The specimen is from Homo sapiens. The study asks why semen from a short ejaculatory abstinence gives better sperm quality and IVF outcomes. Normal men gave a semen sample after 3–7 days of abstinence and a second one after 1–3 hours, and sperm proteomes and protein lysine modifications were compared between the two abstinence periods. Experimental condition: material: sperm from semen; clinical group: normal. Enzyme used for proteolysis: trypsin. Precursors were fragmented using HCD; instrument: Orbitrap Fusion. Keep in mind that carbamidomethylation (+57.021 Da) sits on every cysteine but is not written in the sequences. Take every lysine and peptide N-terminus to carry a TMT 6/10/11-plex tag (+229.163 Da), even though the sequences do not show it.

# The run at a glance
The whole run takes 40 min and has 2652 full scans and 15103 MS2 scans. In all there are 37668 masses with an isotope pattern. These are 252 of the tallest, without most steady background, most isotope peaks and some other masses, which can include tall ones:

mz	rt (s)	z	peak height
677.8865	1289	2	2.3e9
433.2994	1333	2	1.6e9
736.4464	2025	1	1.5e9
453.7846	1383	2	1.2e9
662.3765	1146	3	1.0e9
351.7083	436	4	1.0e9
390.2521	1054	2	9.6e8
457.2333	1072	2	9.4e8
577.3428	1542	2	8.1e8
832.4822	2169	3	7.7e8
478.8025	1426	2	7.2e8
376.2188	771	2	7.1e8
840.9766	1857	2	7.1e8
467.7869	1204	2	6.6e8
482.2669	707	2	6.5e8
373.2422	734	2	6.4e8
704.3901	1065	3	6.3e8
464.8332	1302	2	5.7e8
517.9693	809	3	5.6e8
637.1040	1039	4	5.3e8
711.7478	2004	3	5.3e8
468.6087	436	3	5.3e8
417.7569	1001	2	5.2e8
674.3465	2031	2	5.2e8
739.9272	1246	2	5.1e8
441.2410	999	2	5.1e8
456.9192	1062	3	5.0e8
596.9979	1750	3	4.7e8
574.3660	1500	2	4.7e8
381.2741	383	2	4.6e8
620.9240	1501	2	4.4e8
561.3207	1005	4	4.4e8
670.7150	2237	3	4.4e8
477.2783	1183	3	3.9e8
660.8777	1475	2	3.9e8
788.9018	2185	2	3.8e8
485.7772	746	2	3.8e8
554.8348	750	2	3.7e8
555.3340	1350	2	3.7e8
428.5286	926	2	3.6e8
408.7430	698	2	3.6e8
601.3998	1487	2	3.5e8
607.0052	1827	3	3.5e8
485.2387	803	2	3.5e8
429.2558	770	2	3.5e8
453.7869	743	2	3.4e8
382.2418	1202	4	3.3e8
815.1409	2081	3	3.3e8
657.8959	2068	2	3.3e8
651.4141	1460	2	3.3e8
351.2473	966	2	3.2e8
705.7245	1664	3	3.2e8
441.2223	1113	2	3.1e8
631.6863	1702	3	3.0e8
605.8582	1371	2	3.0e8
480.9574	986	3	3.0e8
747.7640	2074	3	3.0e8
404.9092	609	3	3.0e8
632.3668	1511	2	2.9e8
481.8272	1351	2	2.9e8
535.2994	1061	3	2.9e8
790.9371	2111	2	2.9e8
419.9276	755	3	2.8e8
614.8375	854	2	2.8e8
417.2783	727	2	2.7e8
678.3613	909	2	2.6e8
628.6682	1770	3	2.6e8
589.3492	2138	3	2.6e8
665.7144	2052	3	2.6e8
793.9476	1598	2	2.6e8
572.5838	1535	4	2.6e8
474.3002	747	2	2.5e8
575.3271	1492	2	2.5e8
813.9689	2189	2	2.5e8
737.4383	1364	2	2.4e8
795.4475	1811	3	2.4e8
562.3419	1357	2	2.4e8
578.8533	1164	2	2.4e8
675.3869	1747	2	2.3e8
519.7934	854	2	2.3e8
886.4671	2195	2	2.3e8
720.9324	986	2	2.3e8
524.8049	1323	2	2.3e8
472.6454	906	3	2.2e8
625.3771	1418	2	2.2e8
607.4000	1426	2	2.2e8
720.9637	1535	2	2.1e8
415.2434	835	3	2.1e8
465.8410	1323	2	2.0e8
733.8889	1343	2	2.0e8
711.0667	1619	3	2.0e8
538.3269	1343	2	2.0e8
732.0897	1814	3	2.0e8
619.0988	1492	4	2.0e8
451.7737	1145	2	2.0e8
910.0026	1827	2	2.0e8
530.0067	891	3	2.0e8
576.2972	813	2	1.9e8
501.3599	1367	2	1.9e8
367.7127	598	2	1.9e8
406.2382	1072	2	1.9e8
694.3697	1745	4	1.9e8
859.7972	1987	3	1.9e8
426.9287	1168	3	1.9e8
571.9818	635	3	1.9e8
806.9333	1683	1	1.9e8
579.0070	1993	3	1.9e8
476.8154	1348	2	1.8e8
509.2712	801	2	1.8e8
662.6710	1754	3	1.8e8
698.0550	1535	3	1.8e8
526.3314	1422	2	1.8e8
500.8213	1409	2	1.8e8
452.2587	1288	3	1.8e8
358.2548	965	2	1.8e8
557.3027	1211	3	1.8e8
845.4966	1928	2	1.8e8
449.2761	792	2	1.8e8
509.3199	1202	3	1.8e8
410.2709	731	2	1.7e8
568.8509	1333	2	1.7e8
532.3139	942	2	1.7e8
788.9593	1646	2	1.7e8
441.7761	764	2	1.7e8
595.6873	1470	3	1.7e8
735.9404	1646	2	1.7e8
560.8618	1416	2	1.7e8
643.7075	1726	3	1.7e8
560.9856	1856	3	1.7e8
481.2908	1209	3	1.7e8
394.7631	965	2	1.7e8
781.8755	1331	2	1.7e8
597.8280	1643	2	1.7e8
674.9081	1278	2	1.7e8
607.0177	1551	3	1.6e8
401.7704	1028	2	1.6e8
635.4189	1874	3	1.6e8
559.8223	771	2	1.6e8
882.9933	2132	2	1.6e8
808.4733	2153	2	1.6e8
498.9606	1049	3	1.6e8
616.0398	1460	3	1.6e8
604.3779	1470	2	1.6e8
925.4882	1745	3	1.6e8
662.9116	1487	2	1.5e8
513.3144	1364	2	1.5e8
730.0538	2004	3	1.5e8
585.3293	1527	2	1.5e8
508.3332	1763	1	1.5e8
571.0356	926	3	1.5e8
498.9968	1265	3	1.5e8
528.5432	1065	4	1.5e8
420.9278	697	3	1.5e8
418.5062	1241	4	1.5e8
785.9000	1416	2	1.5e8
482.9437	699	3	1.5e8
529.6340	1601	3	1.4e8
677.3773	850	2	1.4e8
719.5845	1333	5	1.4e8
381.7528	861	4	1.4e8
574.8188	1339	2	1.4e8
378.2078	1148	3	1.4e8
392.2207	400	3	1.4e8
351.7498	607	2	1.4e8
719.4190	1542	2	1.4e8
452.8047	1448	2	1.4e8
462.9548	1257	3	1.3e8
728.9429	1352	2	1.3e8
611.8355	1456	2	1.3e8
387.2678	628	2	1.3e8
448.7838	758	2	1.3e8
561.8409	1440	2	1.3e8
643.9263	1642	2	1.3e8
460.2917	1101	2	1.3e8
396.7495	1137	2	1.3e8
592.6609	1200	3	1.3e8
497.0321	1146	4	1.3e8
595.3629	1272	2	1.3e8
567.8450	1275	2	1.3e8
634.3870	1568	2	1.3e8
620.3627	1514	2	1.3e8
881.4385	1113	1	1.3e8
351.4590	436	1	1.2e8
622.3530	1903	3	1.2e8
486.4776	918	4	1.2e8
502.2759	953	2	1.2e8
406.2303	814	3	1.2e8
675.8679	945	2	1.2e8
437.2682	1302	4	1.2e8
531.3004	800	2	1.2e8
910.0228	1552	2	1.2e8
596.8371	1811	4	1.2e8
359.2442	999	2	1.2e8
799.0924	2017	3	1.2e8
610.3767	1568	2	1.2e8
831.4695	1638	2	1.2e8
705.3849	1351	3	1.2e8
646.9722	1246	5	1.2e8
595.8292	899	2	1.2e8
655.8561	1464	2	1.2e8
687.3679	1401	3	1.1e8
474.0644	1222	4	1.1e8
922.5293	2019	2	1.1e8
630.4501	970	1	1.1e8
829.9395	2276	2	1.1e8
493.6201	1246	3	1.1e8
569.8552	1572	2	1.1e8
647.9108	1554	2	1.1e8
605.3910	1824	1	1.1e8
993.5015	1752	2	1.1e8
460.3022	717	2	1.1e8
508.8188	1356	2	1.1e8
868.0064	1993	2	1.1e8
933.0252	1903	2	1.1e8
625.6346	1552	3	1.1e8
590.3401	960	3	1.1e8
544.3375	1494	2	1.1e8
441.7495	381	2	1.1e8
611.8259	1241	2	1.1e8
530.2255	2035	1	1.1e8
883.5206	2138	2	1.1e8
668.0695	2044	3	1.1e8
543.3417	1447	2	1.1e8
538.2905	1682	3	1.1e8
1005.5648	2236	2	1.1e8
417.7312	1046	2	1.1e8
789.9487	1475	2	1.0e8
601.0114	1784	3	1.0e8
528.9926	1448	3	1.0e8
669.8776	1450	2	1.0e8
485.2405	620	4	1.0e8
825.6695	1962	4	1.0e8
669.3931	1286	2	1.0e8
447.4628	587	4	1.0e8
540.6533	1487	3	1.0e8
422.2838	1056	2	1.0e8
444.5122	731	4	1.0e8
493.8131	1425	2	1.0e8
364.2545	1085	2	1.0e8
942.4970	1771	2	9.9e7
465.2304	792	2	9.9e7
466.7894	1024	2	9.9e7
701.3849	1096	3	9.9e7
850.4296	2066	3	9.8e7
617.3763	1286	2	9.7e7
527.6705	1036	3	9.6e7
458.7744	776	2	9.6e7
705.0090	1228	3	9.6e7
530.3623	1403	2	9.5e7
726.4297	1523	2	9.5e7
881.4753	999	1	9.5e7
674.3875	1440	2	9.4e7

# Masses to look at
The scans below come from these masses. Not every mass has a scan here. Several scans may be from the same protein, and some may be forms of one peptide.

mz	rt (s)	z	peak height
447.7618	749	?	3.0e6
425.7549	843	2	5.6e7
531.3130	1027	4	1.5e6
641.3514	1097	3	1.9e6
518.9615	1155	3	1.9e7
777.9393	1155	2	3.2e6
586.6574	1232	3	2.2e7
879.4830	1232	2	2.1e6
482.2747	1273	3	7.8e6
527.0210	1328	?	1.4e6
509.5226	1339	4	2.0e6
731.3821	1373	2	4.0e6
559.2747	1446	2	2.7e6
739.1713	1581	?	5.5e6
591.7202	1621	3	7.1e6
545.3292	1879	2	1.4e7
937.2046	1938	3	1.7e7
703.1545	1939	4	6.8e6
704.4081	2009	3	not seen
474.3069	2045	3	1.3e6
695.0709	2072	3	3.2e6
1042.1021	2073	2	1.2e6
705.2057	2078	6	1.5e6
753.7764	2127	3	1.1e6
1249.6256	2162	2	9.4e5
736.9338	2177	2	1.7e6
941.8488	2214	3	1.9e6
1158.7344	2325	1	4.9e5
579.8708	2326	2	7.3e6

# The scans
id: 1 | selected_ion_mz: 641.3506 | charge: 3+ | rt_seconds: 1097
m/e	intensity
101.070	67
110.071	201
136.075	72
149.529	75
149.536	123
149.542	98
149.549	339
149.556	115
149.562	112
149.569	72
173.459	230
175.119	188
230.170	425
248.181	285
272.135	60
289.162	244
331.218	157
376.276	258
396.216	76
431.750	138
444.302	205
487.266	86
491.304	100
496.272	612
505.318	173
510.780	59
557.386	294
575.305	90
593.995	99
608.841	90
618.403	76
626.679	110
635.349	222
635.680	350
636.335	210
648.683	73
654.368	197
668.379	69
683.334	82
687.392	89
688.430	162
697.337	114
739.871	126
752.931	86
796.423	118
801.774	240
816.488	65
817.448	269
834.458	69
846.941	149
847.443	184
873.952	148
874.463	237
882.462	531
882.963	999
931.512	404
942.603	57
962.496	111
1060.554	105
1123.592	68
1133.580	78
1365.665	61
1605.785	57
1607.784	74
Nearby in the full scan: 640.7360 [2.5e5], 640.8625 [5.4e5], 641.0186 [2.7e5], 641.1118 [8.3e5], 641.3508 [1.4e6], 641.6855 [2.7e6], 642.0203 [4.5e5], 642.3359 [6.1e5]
Sequence: TIIMQDESKENR
Confidence: 0.99
Source protein: Dedicator of cytokinesis protein 5 (DOCK5, Q9H7D0)
Peak annotations: 175.12 -> y1, 289.16 -> y2, 431.75 -> y5++, 496.27 -> y6++, 1365.67 -> y9, 683.33 -> y9++, 739.87 -> y10++, 796.42 -> y11++, 331.22 -> b1, 444.30 -> b2, 557.39 -> b3, 688.43 -> b4, 816.49 -> b5, 931.51 -> b6, 1060.55 -> b7, 752.93 -> b9++, 817.45 -> b10++, 874.46 -> b11++, 272.14 -> y2-NH3, 487.27 -> y6-H2O++, 635.35 -> prec-H2O+++, 635.68 -> prec-NH3+++, 101.07 -> immonium Q, 230.17 -> tag ion

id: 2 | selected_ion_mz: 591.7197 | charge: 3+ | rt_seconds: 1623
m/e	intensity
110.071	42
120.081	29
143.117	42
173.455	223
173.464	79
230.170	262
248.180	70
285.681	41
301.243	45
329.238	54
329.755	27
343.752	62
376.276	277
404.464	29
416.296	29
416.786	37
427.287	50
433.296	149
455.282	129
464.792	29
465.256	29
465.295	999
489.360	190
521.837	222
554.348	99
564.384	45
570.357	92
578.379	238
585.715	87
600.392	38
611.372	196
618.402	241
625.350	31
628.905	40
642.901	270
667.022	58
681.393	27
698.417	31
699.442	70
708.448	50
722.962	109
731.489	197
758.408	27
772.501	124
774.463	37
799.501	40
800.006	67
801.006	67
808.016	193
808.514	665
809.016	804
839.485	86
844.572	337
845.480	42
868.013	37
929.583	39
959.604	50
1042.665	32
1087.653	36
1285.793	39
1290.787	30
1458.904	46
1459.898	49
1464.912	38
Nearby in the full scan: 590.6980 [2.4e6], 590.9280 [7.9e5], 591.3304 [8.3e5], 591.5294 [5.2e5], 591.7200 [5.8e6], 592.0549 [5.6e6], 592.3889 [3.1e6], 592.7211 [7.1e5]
Sequence: VKQDLLELK
Confidence: 0.99
Source protein: Dynein regulatory complex protein 9 (IQCG, Q9H095)
Peak annotations: 376.28 -> y1, 489.36 -> y2, 618.40 -> y3, 731.49 -> y4, 844.57 -> y5, 959.60 -> y6, 1087.65 -> y7, 722.96 -> y8++, 329.24 -> b1, 343.75 -> b2++, 929.58 -> b4, 465.30 -> b4++, 1042.67 -> b5, 521.84 -> b5++, 578.38 -> b6++, 642.90 -> b7++, 699.44 -> b8++, 600.39 -> y3-H2O, 301.24 -> a1, 585.72 -> prec-H2O+++, 230.17 -> tag ion

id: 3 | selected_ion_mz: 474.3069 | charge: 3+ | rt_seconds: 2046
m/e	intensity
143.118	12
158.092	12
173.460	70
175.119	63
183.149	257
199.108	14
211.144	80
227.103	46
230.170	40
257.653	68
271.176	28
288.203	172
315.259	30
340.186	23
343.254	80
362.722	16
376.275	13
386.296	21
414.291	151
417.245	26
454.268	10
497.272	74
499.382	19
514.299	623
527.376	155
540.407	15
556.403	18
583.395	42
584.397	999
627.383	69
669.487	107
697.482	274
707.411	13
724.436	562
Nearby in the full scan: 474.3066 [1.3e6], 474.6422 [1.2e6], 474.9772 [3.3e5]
Sequence: LALGIPLPELR
Confidence: 0.99
Source protein: Multifunctional protein CAD (CAD, P27708)
Peak annotations: 175.12 -> y1, 288.20 -> y2, 417.25 -> y3, 514.30 -> y4, 257.65 -> y4++, 627.38 -> y5, 724.44 -> y6, 362.72 -> y6++, 343.25 -> b1, 414.29 -> b2, 527.38 -> b3, 584.40 -> b4, 697.48 -> b5, 158.09 -> y1-NH3, 271.18 -> y2-NH3, 497.27 -> y4-NH3, 707.41 -> y6-NH3, 315.26 -> a1, 386.30 -> a2, 499.38 -> a3, 556.40 -> a4, 669.49 -> a5, 183.15 -> int. IP-CO, 199.11 -> int. PE-CO, 211.14 -> int. IP, 227.10 -> int. PE, 340.19 -> int. LPE, 230.17 -> tag ion

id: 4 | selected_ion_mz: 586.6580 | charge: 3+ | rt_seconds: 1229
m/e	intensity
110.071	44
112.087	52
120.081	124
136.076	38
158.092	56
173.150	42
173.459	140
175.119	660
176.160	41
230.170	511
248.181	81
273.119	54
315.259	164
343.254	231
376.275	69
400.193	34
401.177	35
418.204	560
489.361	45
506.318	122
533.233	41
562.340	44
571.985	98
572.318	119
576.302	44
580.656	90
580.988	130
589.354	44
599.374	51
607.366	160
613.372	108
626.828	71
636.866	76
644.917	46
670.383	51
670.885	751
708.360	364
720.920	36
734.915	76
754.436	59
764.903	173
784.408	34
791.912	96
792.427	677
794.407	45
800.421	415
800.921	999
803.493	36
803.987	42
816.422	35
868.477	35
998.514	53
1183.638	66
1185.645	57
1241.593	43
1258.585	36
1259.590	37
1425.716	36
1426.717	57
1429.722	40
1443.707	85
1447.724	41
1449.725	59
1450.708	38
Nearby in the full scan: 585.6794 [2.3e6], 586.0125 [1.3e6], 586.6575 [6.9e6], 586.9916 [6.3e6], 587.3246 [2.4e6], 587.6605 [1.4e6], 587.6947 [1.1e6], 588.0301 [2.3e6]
Sequence: IYTFNKDQDR
Confidence: 0.99
Source protein: UBX domain-containing protein 6 (UBXN6, Q9BZV1)
Peak annotations: 175.12 -> y1, 418.20 -> y3, 533.23 -> y4, 576.30 -> y7++, 626.83 -> y8++, 708.36 -> y9++, 343.25 -> b1, 506.32 -> b2, 607.37 -> b3, 754.44 -> b4, 868.48 -> b5, 613.37 -> b6++, 670.89 -> b7++, 734.92 -> b8++, 792.43 -> b9++, 158.09 -> y1-NH3, 273.12 -> y2-NH3, 400.19 -> y3-H2O, 401.18 -> y3-NH3, 589.35 -> b3-H2O, 315.26 -> a1, 580.66 -> prec-H2O+++, 580.99 -> prec-NH3+++, 112.09 -> immonium R-NH3, 120.08 -> immonium F, 136.08 -> immonium Y, 230.17 -> tag ion

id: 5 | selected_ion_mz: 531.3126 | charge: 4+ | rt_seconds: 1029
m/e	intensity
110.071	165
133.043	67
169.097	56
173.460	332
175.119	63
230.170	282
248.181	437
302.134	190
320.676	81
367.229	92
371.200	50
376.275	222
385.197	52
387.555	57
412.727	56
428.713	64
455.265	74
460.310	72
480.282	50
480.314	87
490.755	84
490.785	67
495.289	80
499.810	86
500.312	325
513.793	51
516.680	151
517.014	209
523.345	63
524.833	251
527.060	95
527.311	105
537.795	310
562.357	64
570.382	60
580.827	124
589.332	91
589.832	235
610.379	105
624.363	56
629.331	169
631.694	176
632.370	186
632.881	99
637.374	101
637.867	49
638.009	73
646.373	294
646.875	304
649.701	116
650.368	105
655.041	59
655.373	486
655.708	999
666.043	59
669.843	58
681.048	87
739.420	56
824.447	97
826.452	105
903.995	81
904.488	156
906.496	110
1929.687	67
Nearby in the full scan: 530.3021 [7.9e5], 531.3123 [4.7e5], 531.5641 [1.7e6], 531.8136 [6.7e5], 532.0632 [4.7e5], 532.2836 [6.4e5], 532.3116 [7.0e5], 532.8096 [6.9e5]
Sequence: NKEEDEKWK
Confidence: 0.99
Source protein: Dynein regulatory complex protein 11 (IQCA1, Q86XH1)
Peak annotations: 376.28 -> y1, 562.36 -> y2, 460.31 -> y3++, 524.83 -> y4++, 480.28 -> b4++, 537.80 -> b5++, 637.87 -> y6-H2O++, 527.06 -> prec-NH3++++, 230.17 -> tag ion, 527.31 -> prec-NH3++++ M+1

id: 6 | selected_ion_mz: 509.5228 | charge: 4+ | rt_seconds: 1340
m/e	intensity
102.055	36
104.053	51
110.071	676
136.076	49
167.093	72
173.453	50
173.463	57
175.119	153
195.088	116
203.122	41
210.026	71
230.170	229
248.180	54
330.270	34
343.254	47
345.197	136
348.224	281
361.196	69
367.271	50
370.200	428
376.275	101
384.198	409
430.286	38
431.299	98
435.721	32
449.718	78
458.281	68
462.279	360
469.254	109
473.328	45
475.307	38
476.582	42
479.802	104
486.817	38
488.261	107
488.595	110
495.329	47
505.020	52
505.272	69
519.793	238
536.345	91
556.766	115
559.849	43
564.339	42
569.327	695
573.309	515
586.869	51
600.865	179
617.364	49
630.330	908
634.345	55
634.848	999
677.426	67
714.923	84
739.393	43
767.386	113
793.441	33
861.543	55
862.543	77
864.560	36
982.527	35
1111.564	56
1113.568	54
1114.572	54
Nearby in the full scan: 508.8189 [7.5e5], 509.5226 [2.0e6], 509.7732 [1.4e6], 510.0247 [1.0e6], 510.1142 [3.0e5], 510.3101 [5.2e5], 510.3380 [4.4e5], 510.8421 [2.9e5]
Sequence: DIDGHMVN[Deamidated]LDKYR
Confidence: 0.99
Source protein: Phospholipid hydroperoxide glutathione peroxidase GPX4 (GPX4, P36969)
Peak annotations: 175.12 -> y1, 348.22 -> y3++, 462.28 -> y5++, 519.79 -> y6++, 569.33 -> y7++, 634.85 -> y8++, 469.25 -> y9+++, 488.26 -> y10+++, 345.20 -> b1, 458.28 -> b2, 573.31 -> b3, 630.33 -> b4, 767.39 -> b5, 384.20 -> b5++, 449.72 -> b6++, 556.77 -> b8++, 677.43 -> y3-H2O, 793.44 -> y4-NH3, 430.29 -> a2, 739.39 -> a5, 505.02 -> prec-H2O++++, 505.27 -> prec-NH3++++, 167.09 -> int. GH-CO, 195.09 -> int. GH, 104.05 -> immonium M, 110.07 -> immonium H, 136.08 -> immonium Y, 230.17 -> tag ion, 488.60 -> y10+++ M+1

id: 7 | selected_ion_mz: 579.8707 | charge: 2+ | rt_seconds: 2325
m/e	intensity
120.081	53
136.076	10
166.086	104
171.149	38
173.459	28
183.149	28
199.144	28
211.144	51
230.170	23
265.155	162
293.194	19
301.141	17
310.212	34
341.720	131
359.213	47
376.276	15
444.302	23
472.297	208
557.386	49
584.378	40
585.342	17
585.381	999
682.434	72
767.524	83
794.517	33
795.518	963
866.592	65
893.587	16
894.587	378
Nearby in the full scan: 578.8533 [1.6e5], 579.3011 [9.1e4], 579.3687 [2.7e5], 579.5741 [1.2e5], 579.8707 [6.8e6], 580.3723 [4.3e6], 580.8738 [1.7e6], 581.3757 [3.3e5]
Sequence: ELIPLVVF
Confidence: 0.99
Source protein: Normal mucosa of esophagus-specific gene 1 protein (NMES1, Q9C002)
Peak annotations: 166.09 -> y1, 265.16 -> y2, 359.21 -> b1, 472.30 -> b2, 585.38 -> b3, 682.43 -> b4, 795.52 -> b5, 894.59 -> b6, 444.30 -> a2, 557.39 -> a3, 767.52 -> a5, 866.59 -> a6, 171.15 -> int. VV-CO, 183.15 -> int. IP-CO, 199.14 -> int. VV, 211.14 -> int. IP, 310.21 -> int. PLV, 120.08 -> immonium F, 230.17 -> tag ion

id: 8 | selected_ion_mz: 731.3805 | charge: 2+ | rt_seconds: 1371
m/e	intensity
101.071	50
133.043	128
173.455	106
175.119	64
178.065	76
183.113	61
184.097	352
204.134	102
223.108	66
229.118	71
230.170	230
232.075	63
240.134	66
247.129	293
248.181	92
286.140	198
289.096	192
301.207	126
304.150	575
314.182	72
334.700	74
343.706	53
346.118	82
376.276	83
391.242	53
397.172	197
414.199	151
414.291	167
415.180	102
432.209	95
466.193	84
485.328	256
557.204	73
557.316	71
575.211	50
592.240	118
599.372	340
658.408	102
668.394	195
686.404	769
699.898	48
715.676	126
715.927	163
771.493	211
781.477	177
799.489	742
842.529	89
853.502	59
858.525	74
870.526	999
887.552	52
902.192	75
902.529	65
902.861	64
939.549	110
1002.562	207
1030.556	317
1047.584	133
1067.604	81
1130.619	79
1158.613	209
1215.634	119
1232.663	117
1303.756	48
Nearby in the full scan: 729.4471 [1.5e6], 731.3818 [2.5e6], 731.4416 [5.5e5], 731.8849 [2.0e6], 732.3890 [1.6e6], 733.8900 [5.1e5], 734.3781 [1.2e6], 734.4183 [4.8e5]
Sequence: none found

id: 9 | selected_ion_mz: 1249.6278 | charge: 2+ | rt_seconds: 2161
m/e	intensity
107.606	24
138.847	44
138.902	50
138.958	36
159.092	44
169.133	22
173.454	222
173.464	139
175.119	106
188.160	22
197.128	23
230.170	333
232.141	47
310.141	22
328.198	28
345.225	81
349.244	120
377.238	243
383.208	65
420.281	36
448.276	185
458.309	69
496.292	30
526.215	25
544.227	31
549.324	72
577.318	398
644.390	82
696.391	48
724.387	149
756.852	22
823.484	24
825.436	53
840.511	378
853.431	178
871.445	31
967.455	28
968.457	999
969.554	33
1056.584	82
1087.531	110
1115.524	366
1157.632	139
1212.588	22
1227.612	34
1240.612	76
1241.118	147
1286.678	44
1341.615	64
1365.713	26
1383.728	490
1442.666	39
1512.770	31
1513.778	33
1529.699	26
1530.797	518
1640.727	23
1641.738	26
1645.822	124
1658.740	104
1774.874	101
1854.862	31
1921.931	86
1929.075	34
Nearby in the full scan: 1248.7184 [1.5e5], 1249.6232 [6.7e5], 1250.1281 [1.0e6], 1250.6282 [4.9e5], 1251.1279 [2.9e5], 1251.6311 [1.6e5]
Sequence: FAEFEDFPETSEPVWILGR
Confidence: 0.99
Source protein: Cysteine protease ATG4B (ATG4B, Q9Y4P1)
Peak annotations: 175.12 -> y1, 232.14 -> y2, 345.23 -> y3, 458.31 -> y4, 644.39 -> y5, 840.51 -> y7, 969.55 -> y8, 1056.58 -> y9, 1157.63 -> y10, 1286.68 -> y11, 1383.73 -> y12, 1530.80 -> y13, 1645.82 -> y14, 1774.87 -> y15, 1921.93 -> y16, 377.24 -> b1, 448.28 -> b2, 577.32 -> b3, 724.39 -> b4, 853.43 -> b5, 968.46 -> b6, 1115.52 -> b7, 1212.59 -> b8, 1341.62 -> b9, 1442.67 -> b10, 1529.70 -> b11, 1658.74 -> b12, 1854.86 -> b14, 328.20 -> y3-NH3, 823.48 -> y7-NH3, 1365.71 -> y12-H2O, 1513.78 -> y13-NH3, 1640.73 -> b12-H2O, 349.24 -> a1, 420.28 -> a2, 549.32 -> a3, 696.39 -> a4, 825.44 -> a5, 1087.53 -> a7, 1240.61 -> prec-H2O++, 1241.12 -> prec-NH3++, 169.13 -> int. PV-CO, 197.13 -> int. PV, 383.21 -> int. PVW, 496.29 -> int. PVWI, 544.23 -> int. PETSE, 159.09 -> immonium W, 230.17 -> tag ion, 1641.74 -> b12-H2O M+1

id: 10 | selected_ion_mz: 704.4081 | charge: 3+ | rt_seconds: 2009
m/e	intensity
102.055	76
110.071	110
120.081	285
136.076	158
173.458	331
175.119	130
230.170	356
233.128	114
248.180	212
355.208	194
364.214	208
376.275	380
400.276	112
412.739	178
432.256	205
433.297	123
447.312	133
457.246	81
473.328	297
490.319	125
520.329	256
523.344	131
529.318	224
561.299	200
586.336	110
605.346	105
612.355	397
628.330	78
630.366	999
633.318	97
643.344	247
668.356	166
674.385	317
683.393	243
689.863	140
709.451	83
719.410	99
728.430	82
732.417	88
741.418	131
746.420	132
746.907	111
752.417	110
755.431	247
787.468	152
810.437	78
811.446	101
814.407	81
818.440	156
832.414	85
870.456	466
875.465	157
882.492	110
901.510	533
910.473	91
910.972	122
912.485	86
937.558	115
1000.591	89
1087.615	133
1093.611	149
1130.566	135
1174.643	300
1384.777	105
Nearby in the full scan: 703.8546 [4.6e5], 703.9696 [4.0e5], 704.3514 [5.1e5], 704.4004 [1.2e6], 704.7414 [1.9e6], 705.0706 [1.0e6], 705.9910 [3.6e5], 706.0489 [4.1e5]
Sequence: AVETPPLSSVNLLEGLSR
Confidence: 0.90
Source protein: GTPase-activating protein and VPS9 domain-containing protein 1 (GAPVD1, Q14C86)
Peak annotations: 175.12 -> y1, 432.26 -> y4, 561.30 -> y5, 674.39 -> y6, 787.47 -> y7, 901.51 -> y8, 1087.62 -> y10, 1174.64 -> y11, 1384.78 -> y13, 741.42 -> y14++, 400.28 -> b2, 529.32 -> b3, 630.37 -> b4, 937.56 -> b7, 732.42 -> y14-H2O++, 612.36 -> b4-H2O, 1093.61 -> b9-H2O, 102.06 -> immonium E, 230.17 -> tag ion

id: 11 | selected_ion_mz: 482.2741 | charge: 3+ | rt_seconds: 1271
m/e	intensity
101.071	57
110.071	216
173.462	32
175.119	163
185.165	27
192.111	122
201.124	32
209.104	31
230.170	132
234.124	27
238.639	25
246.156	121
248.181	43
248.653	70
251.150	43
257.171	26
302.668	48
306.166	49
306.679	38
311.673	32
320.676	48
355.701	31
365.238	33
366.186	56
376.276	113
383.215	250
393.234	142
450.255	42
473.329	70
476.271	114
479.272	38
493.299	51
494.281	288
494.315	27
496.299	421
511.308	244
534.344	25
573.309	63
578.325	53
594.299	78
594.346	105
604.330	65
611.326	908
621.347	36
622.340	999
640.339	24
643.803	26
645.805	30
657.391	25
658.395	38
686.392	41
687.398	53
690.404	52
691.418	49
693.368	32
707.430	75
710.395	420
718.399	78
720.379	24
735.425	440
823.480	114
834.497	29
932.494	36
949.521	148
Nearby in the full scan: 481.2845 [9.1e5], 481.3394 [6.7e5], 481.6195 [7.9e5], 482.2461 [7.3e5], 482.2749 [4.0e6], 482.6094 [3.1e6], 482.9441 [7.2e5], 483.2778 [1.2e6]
Sequence: YTQLVDLHAR
Confidence: 0.99
Source protein: Phospholipid hydroperoxide glutathione peroxidase GPX4 (GPX4, P36969)
Peak annotations: 175.12 -> y1, 246.16 -> y2, 383.22 -> y3, 192.11 -> y3++, 496.30 -> y4, 248.65 -> y4++, 611.33 -> y5, 306.17 -> y5++, 710.40 -> y6, 355.70 -> y6++, 823.48 -> y7, 476.27 -> y8++, 393.23 -> b1, 494.28 -> b2, 622.34 -> b3, 735.43 -> b4, 834.50 -> b5, 949.52 -> b6, 366.19 -> y3-NH3, 479.27 -> y4-NH3, 594.30 -> y5-NH3, 693.37 -> y6-NH3, 604.33 -> b3-H2O, 718.40 -> b4-NH3, 932.49 -> b6-NH3, 365.24 -> a1, 594.35 -> a3, 707.43 -> a4, 209.10 -> int. HA, 251.15 -> int. LH, 101.07 -> immonium Q, 110.07 -> immonium H, 230.17 -> tag ion

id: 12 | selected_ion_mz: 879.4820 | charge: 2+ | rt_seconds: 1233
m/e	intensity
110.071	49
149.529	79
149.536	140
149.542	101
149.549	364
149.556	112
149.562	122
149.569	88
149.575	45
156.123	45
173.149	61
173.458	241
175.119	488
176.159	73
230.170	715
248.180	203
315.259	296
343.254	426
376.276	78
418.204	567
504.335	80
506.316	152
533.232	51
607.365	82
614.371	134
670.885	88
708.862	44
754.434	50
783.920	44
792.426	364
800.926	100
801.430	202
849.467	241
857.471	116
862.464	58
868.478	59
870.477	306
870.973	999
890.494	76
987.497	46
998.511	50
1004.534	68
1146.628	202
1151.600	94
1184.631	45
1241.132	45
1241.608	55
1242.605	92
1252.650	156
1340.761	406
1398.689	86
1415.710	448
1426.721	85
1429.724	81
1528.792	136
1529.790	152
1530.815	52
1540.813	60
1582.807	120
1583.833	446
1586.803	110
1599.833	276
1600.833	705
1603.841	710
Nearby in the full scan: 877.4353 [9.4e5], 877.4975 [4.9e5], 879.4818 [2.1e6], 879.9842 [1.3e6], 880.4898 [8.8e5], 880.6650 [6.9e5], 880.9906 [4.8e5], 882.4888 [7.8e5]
The same neutral mass as scan 4, at another charge and at about the same time. Recurring here: scan 4's b3, b4, b5, b7++, b9++, y1, y3 and y4.
Sequence: IYTFNKDQDR
Confidence: 0.99
Source protein: UBX domain-containing protein 6 (UBXN6, Q9BZV1)
Peak annotations: 175.12 -> y1, 418.20 -> y3, 533.23 -> y4, 890.49 -> y5, 1004.53 -> y6, 1151.60 -> y7, 1252.65 -> y8, 1415.71 -> y9, 343.25 -> b1, 506.32 -> b2, 607.37 -> b3, 754.43 -> b4, 868.48 -> b5, 1340.76 -> b7, 670.89 -> b7++, 1583.83 -> b9, 792.43 -> b9++, 987.50 -> y6-NH3, 1398.69 -> y9-NH3, 783.92 -> b9-NH3++, 315.26 -> a1, 870.48 -> prec-H2O++, 870.97 -> prec-NH3++, 230.17 -> tag ion

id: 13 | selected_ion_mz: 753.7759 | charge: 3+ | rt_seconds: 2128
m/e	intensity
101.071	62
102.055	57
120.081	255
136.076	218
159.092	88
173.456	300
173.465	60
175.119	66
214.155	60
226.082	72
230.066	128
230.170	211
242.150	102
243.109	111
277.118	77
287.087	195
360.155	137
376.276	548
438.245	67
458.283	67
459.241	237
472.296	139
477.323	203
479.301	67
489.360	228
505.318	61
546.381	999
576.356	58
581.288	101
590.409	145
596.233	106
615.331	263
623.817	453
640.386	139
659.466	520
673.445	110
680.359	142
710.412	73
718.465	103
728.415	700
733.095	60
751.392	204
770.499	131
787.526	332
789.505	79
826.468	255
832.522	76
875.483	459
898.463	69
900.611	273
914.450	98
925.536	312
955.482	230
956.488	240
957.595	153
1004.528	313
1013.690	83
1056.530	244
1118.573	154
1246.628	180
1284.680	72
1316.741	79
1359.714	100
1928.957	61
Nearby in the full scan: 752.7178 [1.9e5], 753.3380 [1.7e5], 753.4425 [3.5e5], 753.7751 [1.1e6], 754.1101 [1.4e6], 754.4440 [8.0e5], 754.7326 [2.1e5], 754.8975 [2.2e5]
Sequence: NN[Deamidated]GVLFENQLLQIGLK
Confidence: 0.80
Also possible: N[Deamidated]NGVLFENQLLQIGLK 0.15
The fragments leave the site open.
Source protein: AP-2 complex subunit alpha-2 (AP2A2, O94973)
Peak annotations for the leading candidate: 376.28 -> y1, 489.36 -> y2, 546.38 -> y3, 659.47 -> y4, 787.53 -> y5, 900.61 -> y6, 1013.69 -> y7, 459.24 -> b2, 615.33 -> b4, 728.42 -> b5, 875.48 -> b6, 1004.53 -> b7, 1118.57 -> b8, 1246.63 -> b9, 1359.71 -> b10, 770.50 -> y5-NH3, 214.16 -> int. QL-CO, 242.15 -> int. QL, 243.11 -> int. NQ, 277.12 -> int. FE, 101.07 -> immonium Q, 102.06 -> immonium E, 120.08 -> immonium F, 230.17 -> tag ion

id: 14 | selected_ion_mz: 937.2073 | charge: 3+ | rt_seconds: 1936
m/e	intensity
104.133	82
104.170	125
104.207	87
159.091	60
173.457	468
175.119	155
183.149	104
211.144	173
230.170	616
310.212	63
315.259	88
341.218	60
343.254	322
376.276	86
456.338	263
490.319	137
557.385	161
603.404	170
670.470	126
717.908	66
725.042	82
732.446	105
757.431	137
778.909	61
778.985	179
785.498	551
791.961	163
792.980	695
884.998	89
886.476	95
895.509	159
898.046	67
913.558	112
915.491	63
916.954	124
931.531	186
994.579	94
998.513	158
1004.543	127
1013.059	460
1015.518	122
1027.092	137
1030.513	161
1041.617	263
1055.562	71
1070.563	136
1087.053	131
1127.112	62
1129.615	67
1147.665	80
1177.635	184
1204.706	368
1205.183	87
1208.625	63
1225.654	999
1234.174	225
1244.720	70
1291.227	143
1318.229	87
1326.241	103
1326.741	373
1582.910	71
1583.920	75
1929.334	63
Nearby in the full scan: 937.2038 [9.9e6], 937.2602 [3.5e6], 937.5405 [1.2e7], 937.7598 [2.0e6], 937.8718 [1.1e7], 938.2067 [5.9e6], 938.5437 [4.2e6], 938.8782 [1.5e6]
Sequence: LITIN[Deamidated]QQWKPIEELQNVQR
Confidence: 0.99
Source protein: Normal mucosa of esophagus-specific gene 1 protein (NMES1, Q9C002)
Peak annotations: 175.12 -> y1, 757.43 -> y6, 886.48 -> y7, 1015.52 -> y8, 1225.65 -> y10, 1582.91 -> y11, 791.96 -> y11++, 885.00 -> y12++, 1013.06 -> y14++, 1070.56 -> y15++, 1127.11 -> y16++, 1177.64 -> y17++, 1234.17 -> y18++, 343.25 -> b1, 456.34 -> b2, 557.39 -> b3, 670.47 -> b4, 785.50 -> b5, 913.56 -> b6, 1041.62 -> b7, 792.98 -> b9++, 898.05 -> b11++, 1027.09 -> b13++, 1147.67 -> b15++, 1208.63 -> y10-NH3, 1004.54 -> y14-NH3++, 315.26 -> a1, 931.53 -> prec-NH3+++, 183.15 -> int. PI-CO, 211.14 -> int. PI, 159.09 -> immonium W, 230.17 -> tag ion, 1583.92 -> y11 M+1

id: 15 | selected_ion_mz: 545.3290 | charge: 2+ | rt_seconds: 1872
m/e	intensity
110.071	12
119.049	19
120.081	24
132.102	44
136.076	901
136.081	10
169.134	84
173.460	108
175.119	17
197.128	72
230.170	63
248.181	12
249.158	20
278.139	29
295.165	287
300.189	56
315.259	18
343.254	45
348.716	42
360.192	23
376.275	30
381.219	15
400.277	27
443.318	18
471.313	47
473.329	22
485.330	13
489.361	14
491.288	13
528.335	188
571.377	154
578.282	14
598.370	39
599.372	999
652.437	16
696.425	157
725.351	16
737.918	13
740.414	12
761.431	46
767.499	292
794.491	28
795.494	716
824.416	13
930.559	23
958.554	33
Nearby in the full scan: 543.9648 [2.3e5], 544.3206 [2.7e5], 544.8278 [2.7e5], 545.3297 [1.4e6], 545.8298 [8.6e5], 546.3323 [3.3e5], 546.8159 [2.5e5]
Sequence: none found

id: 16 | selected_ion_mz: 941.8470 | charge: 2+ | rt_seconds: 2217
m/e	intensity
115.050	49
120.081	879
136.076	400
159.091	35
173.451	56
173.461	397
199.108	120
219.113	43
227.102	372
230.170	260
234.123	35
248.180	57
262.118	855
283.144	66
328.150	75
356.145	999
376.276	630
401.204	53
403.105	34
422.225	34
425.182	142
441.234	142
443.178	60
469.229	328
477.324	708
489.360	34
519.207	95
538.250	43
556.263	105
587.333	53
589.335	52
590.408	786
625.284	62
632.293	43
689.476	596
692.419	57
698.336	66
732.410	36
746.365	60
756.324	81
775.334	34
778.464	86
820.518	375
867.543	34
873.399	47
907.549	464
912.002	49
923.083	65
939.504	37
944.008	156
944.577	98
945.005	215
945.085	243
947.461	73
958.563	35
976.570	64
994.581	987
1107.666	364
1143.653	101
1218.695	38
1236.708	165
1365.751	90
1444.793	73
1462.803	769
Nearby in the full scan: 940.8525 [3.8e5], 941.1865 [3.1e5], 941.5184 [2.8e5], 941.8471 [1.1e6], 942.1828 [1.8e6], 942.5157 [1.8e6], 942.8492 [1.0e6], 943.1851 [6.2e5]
Sequence: unassigned

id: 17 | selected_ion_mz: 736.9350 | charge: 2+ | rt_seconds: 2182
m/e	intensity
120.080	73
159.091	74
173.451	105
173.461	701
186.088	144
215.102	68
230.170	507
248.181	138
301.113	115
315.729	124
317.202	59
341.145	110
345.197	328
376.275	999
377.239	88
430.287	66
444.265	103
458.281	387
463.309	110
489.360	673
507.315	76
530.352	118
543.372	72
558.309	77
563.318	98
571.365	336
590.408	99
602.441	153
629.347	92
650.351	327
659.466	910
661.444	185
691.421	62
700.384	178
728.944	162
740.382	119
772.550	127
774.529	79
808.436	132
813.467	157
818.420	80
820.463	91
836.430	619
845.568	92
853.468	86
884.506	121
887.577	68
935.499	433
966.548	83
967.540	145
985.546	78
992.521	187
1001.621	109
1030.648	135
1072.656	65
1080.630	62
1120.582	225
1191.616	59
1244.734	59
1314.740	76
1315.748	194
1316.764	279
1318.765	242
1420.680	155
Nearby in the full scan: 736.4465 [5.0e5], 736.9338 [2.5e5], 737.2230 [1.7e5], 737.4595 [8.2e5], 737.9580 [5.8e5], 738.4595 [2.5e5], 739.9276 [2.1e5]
Sequence: SFFQ[Deamidated]LLMK
Confidence: 0.60
Also possible: none of these 0.40
Source protein: Normal mucosa of esophagus-specific gene 1 protein (NMES1, Q9C002), if the peptide is right
Peak annotations: 376.28 -> y1, 507.32 -> y2, 317.20 -> b1, 740.38 -> b4, 853.47 -> b5, 966.55 -> b6, 120.08 -> immonium F, 230.17 -> tag ion

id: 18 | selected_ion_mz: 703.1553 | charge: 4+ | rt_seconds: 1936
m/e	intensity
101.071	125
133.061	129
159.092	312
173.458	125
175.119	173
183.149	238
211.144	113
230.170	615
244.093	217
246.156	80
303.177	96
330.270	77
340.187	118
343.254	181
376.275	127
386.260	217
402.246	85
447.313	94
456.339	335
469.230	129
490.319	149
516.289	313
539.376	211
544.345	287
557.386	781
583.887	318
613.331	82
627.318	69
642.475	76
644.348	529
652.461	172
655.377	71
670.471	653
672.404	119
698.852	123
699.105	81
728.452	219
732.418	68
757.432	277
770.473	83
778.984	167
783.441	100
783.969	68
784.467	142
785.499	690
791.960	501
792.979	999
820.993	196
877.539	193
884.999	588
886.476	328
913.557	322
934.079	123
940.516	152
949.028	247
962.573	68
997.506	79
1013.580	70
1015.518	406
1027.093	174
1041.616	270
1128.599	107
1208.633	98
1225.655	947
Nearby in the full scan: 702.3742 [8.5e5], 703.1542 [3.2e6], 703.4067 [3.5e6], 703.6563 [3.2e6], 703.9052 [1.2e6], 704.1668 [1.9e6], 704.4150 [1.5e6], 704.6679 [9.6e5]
Same neutral mass as scan 14, in a different charge state and at about the same time. Shared peaks include that scan's b13++, y1, y6, y7, y8, y10, y11++ and y12++.
Sequence: LITIN[Deamidated]QQWKPIEELQNVQR
Confidence: 0.99
Source protein: Normal mucosa of esophagus-specific gene 1 protein (NMES1, Q9C002)
Peak annotations: 175.12 -> y1, 303.18 -> y2, 402.25 -> y3, 516.29 -> y4, 644.35 -> y5, 757.43 -> y6, 886.48 -> y7, 1015.52 -> y8, 1128.60 -> y9, 1225.66 -> y10, 613.33 -> y10++, 791.96 -> y11++, 885.00 -> y12++, 949.03 -> y13++, 343.25 -> b1, 456.34 -> b2, 557.39 -> b3, 670.47 -> b4, 785.50 -> b5, 913.56 -> b6, 1041.62 -> b7, 792.98 -> b9++, 962.57 -> b12++, 1027.09 -> b13++, 627.32 -> y5-NH3, 997.51 -> y8-H2O, 1208.63 -> y10-NH3, 783.44 -> y11-NH3++, 940.52 -> y13-NH3++, 539.38 -> b3-H2O, 652.46 -> b4-H2O, 783.97 -> b9-H2O++, 784.47 -> b9-NH3++, 642.48 -> a4, 183.15 -> int. PI-CO, 211.14 -> int. PI, 244.09 -> int. N[Deamidated]Q, 340.19 -> int. PIE, 469.23 -> int. PIEE, 544.35 -> int. WK, 672.40 -> int. QWK, 101.07 -> immonium Q, 159.09 -> immonium W, 230.17 -> tag ion

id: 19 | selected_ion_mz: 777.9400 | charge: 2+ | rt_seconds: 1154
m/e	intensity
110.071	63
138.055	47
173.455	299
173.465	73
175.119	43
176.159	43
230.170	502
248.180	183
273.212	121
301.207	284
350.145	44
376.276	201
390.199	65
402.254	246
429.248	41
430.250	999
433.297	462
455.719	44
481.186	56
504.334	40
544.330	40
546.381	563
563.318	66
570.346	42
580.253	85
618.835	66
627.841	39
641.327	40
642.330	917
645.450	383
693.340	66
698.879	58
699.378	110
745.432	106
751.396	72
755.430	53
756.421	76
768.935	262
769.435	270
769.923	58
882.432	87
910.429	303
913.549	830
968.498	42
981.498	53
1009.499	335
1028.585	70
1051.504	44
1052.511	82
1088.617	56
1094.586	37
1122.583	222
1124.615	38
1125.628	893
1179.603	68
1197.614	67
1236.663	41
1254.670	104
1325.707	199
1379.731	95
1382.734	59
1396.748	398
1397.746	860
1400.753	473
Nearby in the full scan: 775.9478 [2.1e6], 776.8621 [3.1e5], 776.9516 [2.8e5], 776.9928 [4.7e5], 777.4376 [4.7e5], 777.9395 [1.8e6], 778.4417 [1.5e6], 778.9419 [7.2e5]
Sequence: AEPDHMVLGK
Confidence: 0.99
Source protein: Isoleucine--tRNA ligase, cytoplasmic (IARS1, P41252)
Peak annotations: 376.28 -> y1, 433.30 -> y2, 546.38 -> y3, 645.45 -> y4, 913.55 -> y6, 1028.59 -> y7, 1125.63 -> y8, 563.32 -> y8++, 1254.67 -> y9, 627.84 -> y9++, 301.21 -> b1, 430.25 -> b2, 642.33 -> b4, 390.20 -> b5++, 910.43 -> b6, 455.72 -> b6++, 1009.50 -> b7, 1122.58 -> b8, 1179.60 -> b9, 1236.66 -> y9-H2O, 618.84 -> y9-H2O++, 273.21 -> a1, 402.25 -> a2, 882.43 -> a6, 981.50 -> a7, 1094.59 -> a8, 768.94 -> prec-H2O++, 350.15 -> int. PDH, 481.19 -> int. PDHM, 580.25 -> int. PDHMV, 693.34 -> int. PDHMVL, 110.07 -> immonium H, 230.17 -> tag ion, 769.44 -> prec-H2O++ M+1

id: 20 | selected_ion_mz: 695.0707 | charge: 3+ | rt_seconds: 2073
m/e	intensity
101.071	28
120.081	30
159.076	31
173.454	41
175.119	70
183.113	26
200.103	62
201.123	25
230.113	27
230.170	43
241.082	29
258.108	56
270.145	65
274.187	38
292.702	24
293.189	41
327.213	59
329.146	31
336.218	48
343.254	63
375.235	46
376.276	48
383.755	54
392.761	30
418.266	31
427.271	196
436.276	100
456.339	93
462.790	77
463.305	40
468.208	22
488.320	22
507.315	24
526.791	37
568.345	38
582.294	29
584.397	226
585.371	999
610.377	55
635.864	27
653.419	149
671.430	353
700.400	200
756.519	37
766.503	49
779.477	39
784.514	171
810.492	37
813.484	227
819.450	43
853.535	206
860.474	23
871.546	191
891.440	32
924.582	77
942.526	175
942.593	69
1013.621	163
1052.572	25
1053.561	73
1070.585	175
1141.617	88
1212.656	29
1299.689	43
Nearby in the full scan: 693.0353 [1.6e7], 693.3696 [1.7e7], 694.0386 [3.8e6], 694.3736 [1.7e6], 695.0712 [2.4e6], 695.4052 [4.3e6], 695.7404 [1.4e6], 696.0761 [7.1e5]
Sequence: ILQSLSAAQELDPLTVR
Confidence: 0.99
Source protein: Adenylyltransferase and sulfurtransferase MOCS3 (MOCS3, O95396)
Peak annotations: 175.12 -> y1, 274.19 -> y2, 375.24 -> y3, 488.32 -> y4, 585.37 -> y5, 293.19 -> y5++, 700.40 -> y6, 813.48 -> y7, 942.53 -> y8, 1070.59 -> y9, 1141.62 -> y10, 1212.66 -> y11, 1299.69 -> y12, 343.25 -> b1, 456.34 -> b2, 584.40 -> b3, 671.43 -> b4, 784.51 -> b5, 871.55 -> b6, 1013.62 -> b8, 568.35 -> y5-NH3, 1052.57 -> y9-H2O, 1053.56 -> y9-NH3, 526.79 -> y9-H2O++, 653.42 -> b4-H2O, 766.50 -> b5-H2O, 853.54 -> b6-H2O, 756.52 -> a5, 159.08 -> int. SA, 183.11 -> int. SL-H2O, 200.10 -> int. AQ, 201.12 -> int. SL, 230.11 -> int. SAA, 258.11 -> int. QE, 329.15 -> int. AQE, 101.07 -> immonium Q, 230.17 -> tag ion

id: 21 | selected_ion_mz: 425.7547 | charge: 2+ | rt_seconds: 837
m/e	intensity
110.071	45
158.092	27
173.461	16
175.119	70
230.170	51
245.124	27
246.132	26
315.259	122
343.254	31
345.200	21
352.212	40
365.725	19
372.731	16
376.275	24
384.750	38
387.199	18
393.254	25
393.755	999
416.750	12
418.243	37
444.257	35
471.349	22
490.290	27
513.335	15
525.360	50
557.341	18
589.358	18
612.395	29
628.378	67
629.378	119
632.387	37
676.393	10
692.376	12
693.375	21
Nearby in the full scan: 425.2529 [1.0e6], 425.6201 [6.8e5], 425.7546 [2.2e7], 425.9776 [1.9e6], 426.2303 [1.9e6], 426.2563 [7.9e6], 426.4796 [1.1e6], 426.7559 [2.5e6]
Sequence: unassigned

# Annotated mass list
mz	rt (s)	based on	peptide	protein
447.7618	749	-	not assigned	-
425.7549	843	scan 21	not assigned	-
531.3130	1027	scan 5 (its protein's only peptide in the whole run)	NKEEDEKWK	IQCA1 (rests on one peptide)
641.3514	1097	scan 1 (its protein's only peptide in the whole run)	TIIMQDESKENR	DOCK5 (rests on one peptide)
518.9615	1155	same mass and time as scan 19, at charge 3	AEPDHMVLGK	IARS1
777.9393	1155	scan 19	AEPDHMVLGK	IARS1
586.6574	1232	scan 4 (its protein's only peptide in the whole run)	IYTFNKDQDR	UBXN6 (rests on one peptide)
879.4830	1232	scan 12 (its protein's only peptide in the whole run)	IYTFNKDQDR	UBXN6 (rests on one peptide)
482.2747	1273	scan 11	YTQLVDLHAR	GPX4
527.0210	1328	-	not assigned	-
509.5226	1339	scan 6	DIDGHMVN[Deamidated]LDKYR	GPX4
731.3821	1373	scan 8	not assigned	-
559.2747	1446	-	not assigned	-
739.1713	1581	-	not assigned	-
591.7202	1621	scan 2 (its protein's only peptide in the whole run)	VKQDLLELK	IQCG (rests on one peptide)
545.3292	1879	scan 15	not assigned	-
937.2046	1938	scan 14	LITIN[Deamidated]QQWKPIEELQNVQR	NMES1
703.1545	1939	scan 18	LITIN[Deamidated]QQWKPIEELQNVQR	NMES1
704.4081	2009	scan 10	AVETPPLSSVNLLEGLSR	GAPVD1
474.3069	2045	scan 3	LALGIPLPELR	CAD
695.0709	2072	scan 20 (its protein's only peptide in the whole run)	ILQSLSAAQELDPLTVR	MOCS3 (rests on one peptide)
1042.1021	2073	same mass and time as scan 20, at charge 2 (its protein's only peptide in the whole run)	ILQSLSAAQELDPLTVR	MOCS3 (rests on one peptide)
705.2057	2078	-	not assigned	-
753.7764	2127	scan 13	NN[Deamidated]GVLFENQLLQIGLK (site uncertain)	AP2A2
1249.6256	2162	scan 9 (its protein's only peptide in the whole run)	FAEFEDFPETSEPVWILGR	ATG4B (rests on one peptide)
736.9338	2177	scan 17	SFFQ[Deamidated]LLMK (uncertain)	NMES1, if the peptide is right
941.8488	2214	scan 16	not assigned	-
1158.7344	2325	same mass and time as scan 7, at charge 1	ELIPLVVF	NMES1
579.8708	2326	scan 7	ELIPLVVF	NMES1

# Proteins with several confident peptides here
- Scans 6 and 11: 2 peptides of Phospholipid hydroperoxide glutathione peroxidase GPX4 (GPX4, P36969). These scans cover residues 48-60 and 80-89 of its 197 residues.
- Scans 7, 14 and 18: 2 peptides of Normal mucosa of esophagus-specific gene 1 protein (NMES1, Q9C002). These scans cover residues 12-19 and 62-80 of its 83 residues. Scan 17 may belong here too.